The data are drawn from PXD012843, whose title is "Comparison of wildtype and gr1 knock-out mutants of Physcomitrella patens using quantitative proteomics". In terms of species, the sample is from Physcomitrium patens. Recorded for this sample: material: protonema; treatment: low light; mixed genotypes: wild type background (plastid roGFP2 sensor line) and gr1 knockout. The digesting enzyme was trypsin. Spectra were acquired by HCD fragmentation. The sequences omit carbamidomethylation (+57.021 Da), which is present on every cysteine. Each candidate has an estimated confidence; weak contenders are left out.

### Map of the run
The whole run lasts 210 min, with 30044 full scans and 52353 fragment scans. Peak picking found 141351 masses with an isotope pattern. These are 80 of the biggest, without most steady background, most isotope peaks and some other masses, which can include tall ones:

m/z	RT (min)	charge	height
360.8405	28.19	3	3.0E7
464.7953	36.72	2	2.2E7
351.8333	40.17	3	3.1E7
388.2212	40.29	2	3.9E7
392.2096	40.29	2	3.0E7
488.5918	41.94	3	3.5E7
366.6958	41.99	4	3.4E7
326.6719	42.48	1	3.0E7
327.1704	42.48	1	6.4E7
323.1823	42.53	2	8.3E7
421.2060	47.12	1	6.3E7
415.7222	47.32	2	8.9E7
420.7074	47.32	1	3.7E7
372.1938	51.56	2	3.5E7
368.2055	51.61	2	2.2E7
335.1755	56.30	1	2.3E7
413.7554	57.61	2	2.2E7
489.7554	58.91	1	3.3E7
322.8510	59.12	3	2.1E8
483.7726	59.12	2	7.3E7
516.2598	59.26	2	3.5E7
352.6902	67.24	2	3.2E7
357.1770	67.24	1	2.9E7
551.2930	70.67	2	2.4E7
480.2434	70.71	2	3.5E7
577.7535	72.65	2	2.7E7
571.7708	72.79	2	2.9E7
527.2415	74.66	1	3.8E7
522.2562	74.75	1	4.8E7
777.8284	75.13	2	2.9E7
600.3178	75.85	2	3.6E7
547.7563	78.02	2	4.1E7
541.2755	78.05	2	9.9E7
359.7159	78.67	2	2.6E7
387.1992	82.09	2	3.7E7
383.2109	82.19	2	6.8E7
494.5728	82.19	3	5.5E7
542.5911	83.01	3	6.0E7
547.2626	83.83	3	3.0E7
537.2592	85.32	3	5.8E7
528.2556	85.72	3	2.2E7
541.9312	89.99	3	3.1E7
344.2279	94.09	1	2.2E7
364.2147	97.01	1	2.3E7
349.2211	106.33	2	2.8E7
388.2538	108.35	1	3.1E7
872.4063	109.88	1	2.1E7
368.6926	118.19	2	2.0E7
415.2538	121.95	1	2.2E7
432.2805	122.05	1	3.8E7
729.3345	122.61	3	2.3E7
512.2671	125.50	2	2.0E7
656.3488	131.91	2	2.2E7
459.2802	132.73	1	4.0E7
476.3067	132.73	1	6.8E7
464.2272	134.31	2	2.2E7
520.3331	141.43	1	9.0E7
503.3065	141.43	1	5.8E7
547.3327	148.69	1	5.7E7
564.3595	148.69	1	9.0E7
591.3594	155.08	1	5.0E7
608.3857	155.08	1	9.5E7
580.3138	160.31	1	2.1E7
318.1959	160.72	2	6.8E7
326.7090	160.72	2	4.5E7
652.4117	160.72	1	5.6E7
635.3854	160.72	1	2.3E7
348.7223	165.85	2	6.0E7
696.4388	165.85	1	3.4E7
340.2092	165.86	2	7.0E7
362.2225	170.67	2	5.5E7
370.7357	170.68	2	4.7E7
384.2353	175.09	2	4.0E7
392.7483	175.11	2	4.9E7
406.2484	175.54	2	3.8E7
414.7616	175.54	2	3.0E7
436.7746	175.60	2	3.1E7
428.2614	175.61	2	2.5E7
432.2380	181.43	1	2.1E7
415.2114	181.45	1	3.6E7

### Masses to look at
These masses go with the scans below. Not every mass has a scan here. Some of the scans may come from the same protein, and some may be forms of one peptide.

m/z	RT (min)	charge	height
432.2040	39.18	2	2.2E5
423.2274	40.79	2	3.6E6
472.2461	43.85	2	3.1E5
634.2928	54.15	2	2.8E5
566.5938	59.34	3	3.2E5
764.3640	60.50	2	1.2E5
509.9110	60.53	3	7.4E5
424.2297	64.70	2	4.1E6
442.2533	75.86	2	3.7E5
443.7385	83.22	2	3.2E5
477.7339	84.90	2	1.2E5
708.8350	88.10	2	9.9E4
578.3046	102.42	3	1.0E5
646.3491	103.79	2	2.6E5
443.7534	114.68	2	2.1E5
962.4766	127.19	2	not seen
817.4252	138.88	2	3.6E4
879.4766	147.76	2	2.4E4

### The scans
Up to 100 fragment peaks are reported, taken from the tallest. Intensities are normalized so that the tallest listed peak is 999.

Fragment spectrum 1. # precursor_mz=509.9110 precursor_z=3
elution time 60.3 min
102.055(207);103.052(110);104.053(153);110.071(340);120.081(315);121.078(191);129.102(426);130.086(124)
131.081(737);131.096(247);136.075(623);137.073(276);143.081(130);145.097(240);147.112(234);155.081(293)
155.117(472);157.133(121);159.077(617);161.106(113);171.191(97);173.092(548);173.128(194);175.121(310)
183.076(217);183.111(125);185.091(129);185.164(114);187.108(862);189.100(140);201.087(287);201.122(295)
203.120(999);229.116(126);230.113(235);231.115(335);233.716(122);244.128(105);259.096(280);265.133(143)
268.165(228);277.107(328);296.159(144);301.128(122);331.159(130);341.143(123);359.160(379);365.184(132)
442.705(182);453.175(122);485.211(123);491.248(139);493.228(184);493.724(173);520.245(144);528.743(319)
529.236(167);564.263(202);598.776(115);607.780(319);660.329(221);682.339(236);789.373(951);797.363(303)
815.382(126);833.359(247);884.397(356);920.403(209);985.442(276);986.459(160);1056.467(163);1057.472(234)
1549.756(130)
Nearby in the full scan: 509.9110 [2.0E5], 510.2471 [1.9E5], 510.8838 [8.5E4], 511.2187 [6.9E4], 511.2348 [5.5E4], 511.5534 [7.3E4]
Top hit: EAISAATSDYDKEK
Conf.: secure, 99%
Runners-up: none close
What each peak is:
147.112: y1
682.339: y5
797.363: y6
884.397: y7
442.705: y7++
985.442: y8
493.228: y8++
528.743: y9++
564.263: y10++
607.780: y11++
201.087: b2
129.102: y1-H2O
130.086: y1-NH3
598.776: y11-H2O++
183.076: b2-H2O
296.159: b3-H2O
102.055: a1
173.092: a2
230.113: SAA internal
244.128: AAT internal
331.159: SAAT internal
136.075: Y immonium

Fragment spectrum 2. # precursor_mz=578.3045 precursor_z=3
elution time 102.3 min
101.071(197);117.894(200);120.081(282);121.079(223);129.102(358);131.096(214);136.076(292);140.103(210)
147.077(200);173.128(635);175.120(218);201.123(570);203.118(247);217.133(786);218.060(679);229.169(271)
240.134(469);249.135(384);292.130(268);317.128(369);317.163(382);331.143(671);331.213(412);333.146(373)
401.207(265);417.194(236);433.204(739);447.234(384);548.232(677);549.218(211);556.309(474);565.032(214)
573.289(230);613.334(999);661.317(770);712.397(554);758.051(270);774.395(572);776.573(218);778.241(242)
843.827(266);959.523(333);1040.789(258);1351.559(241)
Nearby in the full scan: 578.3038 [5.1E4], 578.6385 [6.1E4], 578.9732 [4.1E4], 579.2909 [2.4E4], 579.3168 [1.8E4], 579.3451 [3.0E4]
Top hit: VTVSKDDTIILDGGGDK
Conf.: probable, 90%
Runners-up: none close
What each peak is:
433.204: y5
548.232: y6
661.317: y7
774.395: y8
201.123: b2
959.523: b9
129.102: y1-H2O
173.128: a2
Likely interfering peptide: GCLLVGPPGTGK, 2+, precursor 578.31. Ions: b2 218.060, b3 331.143, y6 556.309, y7 613.334, y8 712.397

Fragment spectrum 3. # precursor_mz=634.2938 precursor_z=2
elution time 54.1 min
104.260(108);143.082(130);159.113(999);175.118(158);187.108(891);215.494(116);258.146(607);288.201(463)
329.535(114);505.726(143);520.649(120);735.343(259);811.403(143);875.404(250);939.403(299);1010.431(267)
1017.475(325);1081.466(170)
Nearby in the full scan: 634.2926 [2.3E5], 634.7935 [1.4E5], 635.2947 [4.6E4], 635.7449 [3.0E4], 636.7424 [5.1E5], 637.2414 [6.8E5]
Top hit: SVAAGM[Oxidation]NAM[Oxidation]DLR
Conf.: secure, 99%
Runners-up: none close
What each peak is:
175.118: y1
288.201: y2
735.343: y6
939.403: y8
1010.431: y9
505.726: y9++
1081.466: y10
187.108: b2
258.146: b3
875.404: y8-CH4SO
1017.475: y10-CH4SO
159.113: a2
143.082: AA internal

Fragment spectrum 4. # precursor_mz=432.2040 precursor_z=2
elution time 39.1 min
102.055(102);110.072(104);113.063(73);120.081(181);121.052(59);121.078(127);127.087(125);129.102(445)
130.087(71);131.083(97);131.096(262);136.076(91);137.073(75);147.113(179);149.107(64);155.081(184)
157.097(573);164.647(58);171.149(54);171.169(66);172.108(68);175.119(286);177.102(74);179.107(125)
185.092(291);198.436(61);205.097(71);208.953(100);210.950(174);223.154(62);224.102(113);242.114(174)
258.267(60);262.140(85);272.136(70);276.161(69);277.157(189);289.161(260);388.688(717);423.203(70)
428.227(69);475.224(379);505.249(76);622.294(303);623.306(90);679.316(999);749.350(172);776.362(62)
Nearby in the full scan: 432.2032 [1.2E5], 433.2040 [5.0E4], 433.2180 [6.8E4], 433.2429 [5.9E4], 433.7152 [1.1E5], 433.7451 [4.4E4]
Top hit: SPGFGENR
Conf.: secure, 99%
Runners-up: none close
What each peak is:
175.119: y1
289.161: y2
475.224: y4
622.294: y5
679.316: y6
776.362: y7
388.688: y7++
185.092: b2
242.114: b3
272.136: y2-NH3
224.102: b3-H2O
157.097: a2
423.203: parent-H2O++
127.087: PG-CO internal
155.081: PG internal
177.102: GF-CO internal
205.097: GF internal
102.055: E immonium
120.081: F immonium

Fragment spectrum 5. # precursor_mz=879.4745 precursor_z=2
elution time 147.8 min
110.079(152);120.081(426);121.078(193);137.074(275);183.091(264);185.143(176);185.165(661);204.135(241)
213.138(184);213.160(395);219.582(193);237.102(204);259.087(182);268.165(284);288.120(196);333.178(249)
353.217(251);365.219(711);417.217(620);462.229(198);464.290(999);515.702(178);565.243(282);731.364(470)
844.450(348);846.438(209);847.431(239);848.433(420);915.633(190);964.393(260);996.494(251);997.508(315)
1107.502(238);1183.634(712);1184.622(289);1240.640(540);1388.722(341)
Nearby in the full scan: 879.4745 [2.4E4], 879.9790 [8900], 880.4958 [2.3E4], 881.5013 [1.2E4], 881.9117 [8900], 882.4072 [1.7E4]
Top hit: VISAFGPEIIGQNVEGK
Conf.: probable, 90%
Runners-up: none close
What each peak is:
204.135: y2
333.178: y3
731.364: y7
844.450: y8
1183.634: y11
1240.640: y12
213.160: b2
353.217: b4-H2O
185.165: a2
120.081: F immonium

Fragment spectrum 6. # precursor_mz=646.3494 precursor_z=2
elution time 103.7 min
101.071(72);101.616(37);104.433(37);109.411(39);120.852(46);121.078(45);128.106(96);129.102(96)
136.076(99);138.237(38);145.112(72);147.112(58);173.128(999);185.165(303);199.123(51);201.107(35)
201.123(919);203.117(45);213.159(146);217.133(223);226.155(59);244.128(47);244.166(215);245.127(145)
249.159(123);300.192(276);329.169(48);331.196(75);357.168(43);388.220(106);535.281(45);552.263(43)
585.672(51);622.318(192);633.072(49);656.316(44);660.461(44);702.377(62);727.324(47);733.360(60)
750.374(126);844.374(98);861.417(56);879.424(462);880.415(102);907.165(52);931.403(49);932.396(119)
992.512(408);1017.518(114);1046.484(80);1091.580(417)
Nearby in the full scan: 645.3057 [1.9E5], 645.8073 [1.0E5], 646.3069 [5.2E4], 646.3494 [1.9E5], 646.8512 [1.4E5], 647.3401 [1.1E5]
Top hit: TVVIEQSFGSPK
Conf.: secure, 99%
Runners-up: none close
What each peak is:
147.112: y1
244.166: y2
331.196: y3
388.220: y4
535.281: y5
622.318: y6
750.374: y7
879.424: y8
992.512: y9
1091.580: y10
201.123: b2
300.192: b3
129.102: y1-H2O
226.155: y2-H2O
733.360: y7-NH3
861.417: y8-H2O
173.128: a2
185.165: VI-CO internal
213.159: VI internal
101.071: Q immonium

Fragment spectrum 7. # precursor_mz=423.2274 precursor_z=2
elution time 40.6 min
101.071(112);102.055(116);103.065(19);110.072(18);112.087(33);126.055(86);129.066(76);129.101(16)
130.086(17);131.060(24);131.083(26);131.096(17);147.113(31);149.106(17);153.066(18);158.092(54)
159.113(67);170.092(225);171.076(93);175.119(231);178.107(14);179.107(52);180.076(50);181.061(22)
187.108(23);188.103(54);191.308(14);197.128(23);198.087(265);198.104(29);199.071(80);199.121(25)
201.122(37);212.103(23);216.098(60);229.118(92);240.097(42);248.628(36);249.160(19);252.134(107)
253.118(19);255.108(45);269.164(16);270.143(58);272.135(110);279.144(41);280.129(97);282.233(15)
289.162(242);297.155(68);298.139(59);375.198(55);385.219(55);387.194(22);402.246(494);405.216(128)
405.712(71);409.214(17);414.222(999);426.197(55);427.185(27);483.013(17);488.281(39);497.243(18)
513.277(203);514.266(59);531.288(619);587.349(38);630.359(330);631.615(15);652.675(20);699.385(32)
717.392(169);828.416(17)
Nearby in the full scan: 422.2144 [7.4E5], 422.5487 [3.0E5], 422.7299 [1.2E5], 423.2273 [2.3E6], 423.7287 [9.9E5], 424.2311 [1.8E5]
Top hit: QSVELNR
Conf.: secure, 99%
Runners-up: none close
What each peak is:
175.119: y1
289.162: y2
402.246: y3
531.288: y4
630.359: y5
717.392: y6
216.098: b2
158.092: y1-NH3
272.135: y2-NH3
385.219: y3-NH3
513.277: y4-H2O
514.266: y4-NH3
699.385: y6-H2O
198.087: b2-H2O
199.071: b2-NH3
297.155: b3-H2O
298.139: b3-NH3
426.197: b4-H2O
427.185: b4-NH3
101.071: a1
188.103: a2
414.222: parent-H2O++
159.113: SV-CO internal
187.108: SV internal
201.122: VE-CO internal
229.118: VE internal
102.055: E immonium
112.087: R-NH3 immonium

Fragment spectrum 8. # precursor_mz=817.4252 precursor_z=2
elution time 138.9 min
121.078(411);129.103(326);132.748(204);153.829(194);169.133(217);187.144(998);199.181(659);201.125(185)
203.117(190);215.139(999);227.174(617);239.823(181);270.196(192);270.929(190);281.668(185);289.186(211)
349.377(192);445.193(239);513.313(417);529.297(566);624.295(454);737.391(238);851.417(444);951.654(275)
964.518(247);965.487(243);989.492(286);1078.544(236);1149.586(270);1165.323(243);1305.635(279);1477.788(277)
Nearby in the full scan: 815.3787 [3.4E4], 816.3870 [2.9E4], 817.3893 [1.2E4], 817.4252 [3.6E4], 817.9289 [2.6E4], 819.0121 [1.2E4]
Top hit: LLEEANLNIGYDAAK
Conf.: secure, 99%
Runners-up: none close
What each peak is:
289.186: y3
624.295: y6
737.391: y7
851.417: y8
964.518: y9
1078.544: y10
1149.586: y11
227.174: b2
129.103: y1-H2O
201.125: y2-NH3
199.181: a2

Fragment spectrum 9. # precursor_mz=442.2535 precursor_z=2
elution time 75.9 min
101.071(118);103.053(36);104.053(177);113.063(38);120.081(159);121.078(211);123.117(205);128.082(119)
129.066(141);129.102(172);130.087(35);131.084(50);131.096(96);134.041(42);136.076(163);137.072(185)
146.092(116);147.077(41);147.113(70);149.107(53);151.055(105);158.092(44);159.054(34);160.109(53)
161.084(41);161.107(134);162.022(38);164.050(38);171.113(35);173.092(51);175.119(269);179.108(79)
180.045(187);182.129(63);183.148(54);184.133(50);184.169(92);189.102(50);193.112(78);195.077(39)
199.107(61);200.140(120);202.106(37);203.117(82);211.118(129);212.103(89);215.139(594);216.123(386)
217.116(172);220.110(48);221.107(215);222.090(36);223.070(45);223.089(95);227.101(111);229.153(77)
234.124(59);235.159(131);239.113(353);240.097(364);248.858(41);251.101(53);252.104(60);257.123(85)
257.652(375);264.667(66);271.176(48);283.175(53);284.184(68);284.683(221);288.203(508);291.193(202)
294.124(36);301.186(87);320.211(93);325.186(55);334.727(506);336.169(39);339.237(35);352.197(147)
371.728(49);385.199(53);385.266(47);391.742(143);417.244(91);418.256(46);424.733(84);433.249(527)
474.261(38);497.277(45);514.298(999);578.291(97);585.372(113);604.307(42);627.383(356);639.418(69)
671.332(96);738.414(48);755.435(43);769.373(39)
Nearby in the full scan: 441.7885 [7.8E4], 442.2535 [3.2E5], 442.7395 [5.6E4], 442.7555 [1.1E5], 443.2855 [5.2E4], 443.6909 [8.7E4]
Top hit: QQLPEIR
Conf.: secure, 99%
Runners-up: none close
What each peak is:
175.119: y1
288.203: y2
417.244: y3
514.298: y4
257.652: y4++
627.383: y5
755.435: y6
257.123: b2
158.092: y1-NH3
271.176: y2-NH3
497.277: y4-NH3
738.414: y6-NH3
239.113: b2-H2O
240.097: b2-NH3
352.197: b3-H2O
578.291: b5-H2O
101.071: a1
433.249: parent-H2O++

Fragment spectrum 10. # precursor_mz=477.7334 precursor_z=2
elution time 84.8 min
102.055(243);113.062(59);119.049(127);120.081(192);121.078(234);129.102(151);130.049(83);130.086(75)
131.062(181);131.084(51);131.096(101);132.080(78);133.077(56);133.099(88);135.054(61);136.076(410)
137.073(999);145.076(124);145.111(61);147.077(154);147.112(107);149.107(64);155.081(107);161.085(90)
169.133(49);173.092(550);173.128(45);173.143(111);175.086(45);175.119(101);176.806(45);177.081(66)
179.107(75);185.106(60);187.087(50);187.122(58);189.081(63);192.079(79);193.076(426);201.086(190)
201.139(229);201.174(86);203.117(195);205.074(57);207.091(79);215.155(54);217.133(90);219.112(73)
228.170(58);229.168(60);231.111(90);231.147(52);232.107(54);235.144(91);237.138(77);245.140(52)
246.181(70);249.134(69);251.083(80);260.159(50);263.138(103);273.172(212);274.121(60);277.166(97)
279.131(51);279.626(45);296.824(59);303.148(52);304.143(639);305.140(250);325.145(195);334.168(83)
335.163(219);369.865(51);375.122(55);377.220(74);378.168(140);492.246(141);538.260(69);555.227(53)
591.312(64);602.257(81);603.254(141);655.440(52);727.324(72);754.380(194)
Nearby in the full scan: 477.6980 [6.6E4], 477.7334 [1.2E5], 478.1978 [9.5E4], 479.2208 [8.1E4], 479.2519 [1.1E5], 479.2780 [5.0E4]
Top hit: AEYVDMVK
Conf.: secure, 99%
Runners-up: none close
What each peak is:
147.112: y1
246.181: y2
377.220: y3
492.246: y4
591.312: y5
754.380: y6
201.086: b2
129.102: y1-H2O
130.086: y1-NH3
228.170: y2-H2O
173.092: a2
102.055: E immonium
136.076: Y immonium

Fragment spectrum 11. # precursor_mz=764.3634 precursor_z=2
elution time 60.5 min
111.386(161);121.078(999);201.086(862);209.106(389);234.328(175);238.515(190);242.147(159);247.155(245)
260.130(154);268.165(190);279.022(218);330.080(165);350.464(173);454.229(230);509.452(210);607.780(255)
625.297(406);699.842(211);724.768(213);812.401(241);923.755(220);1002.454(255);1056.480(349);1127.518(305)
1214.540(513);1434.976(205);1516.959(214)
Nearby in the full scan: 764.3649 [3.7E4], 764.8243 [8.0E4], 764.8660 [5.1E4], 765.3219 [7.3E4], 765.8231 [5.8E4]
Top hit: EAISAATSDYDKEK
Conf.: probable, 90%
Runners-up: none close
What each peak is:
1056.480: y9
1127.518: y10
1214.540: y11
607.780: y11++
699.842: y13++
201.086: b2
454.229: b5-H2O

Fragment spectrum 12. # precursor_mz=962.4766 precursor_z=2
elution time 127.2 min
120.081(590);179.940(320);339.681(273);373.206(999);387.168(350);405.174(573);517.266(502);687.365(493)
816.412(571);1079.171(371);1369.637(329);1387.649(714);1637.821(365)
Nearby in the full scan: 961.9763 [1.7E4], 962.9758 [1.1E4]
Top hit: FSSTIGDNATIEAVGSPEK at M+1
Conf.: probable, 90%
Runners-up: none close
What each peak is:
373.206: y3
517.266: y5
687.365: y7
816.412: y8
1387.649: y14
1369.637: y14-H2O
405.174: b4-H2O
120.081: F immonium

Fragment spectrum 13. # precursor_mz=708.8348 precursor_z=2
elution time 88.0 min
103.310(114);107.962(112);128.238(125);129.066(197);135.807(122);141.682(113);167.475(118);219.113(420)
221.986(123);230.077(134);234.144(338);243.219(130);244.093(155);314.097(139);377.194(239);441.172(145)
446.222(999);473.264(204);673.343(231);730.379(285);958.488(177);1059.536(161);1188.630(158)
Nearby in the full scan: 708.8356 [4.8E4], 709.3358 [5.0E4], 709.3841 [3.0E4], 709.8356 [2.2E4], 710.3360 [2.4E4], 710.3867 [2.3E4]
Top hit: GADNTDLGNLPDSK
Conf.: secure, 99%
Runners-up: none close
What each peak is:
234.144: y2
446.222: y4
673.343: y6
730.379: y7
958.488: y9
1059.536: y10
129.066: b2
244.093: b3
441.172: b5-H2O
230.077: DN internal

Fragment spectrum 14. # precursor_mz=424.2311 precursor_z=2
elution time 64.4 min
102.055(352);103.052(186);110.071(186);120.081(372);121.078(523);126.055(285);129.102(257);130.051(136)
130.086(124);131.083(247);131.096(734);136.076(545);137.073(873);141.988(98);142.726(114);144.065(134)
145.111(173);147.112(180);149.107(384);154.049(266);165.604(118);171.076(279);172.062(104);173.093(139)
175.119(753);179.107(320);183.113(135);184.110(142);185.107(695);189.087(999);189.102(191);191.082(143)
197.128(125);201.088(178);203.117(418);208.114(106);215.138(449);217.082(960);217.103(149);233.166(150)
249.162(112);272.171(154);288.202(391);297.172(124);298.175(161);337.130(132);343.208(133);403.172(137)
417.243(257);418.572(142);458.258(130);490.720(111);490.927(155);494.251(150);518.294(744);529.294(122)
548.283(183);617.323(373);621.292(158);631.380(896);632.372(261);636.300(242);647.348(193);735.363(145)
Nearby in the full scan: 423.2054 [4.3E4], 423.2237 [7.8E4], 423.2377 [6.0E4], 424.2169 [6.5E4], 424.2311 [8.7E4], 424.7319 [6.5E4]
Top hit: SEITELR
Conf.: probable, 85%
Runners-up: none close
What each peak is:
175.119: y1
288.202: y2
417.243: y3
518.294: y4
631.380: y5
217.082: b2
189.087: a2
102.055: E immonium

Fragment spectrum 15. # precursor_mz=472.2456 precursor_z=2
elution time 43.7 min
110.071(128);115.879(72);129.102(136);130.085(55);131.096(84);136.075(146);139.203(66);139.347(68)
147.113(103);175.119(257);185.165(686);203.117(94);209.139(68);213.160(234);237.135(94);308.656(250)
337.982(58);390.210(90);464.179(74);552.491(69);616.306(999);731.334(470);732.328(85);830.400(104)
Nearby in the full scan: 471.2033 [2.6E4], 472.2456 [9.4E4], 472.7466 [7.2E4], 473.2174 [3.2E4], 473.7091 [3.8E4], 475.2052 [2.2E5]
Top hit: IVDPETNR
Conf.: secure, 99%
Runners-up: none close
What each peak is:
175.119: y1
390.210: y3
616.306: y5
308.656: y5++
731.334: y6
830.400: y7
213.160: b2
185.165: a2

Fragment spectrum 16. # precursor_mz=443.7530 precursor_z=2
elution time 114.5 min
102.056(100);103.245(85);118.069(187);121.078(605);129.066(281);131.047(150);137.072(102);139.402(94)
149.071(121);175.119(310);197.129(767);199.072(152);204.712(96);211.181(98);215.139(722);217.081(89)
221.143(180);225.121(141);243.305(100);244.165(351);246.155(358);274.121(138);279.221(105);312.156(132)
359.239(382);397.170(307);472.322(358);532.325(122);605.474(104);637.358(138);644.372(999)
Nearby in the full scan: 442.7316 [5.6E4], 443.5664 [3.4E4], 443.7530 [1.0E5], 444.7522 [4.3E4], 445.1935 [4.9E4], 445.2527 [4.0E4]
Top hit: EIGDLLAR
Conf.: secure, 99%
Runners-up: none close
What each peak is:
175.119: y1
246.155: y2
359.239: y3
472.322: y4
644.372: y6
225.121: b2-H2O
397.170: b4-H2O
102.056: a1
215.139: a2

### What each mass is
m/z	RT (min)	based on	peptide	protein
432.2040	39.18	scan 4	SPGFGENR	Uncharacterized protein (A9T1C2)
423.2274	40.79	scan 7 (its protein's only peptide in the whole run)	QSVELNR	psbL (rests on one peptide)
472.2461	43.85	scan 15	IVDPETNR	AMP-dependent synthetase/ligase domain-containing protein (A0A2K1IYW8)
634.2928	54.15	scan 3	SVAAGM[Oxidation]NAM[Oxidation]DLR	Uncharacterized protein (A9T1C2)
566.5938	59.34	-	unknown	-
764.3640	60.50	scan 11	EAISAATSDYDKEK	Uncharacterized protein (A9T1C2)
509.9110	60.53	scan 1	EAISAATSDYDKEK	Uncharacterized protein (A9T1C2)
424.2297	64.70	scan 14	SEITELR	KRT10 of Homo sapiens (or a close relative), a contaminant
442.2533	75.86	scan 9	QQLPEIR	Uncharacterized protein (A9SDL8)
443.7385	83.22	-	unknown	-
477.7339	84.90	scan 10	AEYVDMVK	Uncharacterized protein (A9T1C2)
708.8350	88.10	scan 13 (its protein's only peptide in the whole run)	GADNTDLGNLPDSK	Major facilitator superfamily (MFS) profile domain-containing protein (A0A2K1JVT1) (rests on one peptide)
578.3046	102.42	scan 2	VTVSKDDTIILDGGGDK	Uncharacterized protein (A9T1C2)
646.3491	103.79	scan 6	TVVIEQSFGSPK	Uncharacterized protein (A9T1C2)
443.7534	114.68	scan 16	EIGDLLAR	Uncharacterized protein (A9T1C2)
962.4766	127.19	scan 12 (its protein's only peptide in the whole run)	FSSTIGDNATIEAVGSPEK at M+1	PsbP C-terminal domain-containing protein (A0A2K1L9J6) (rests on one peptide)
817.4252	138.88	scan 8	LLEEANLNIGYDAAK	a variant or close relative of Uncharacterized protein (A9T1C2)
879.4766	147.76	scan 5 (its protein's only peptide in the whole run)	VISAFGPEIIGQNVEGK	PsbP C-terminal domain-containing protein (A0A2K1L9J6) (rests on one peptide)

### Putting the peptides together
- Scans 1, 2, 3, 4, 6, 8, 10, 11 and 16: 8 peptides of Uncharacterized protein (LOC112277874, A9T1C2) or of its close relatives.
- Scans 5 and 12: 2 peptides of PsbP C-terminal domain-containing protein (LOC112281726, A0A2K1L9J6). These scans cover residues 193-228 of its 292 residues.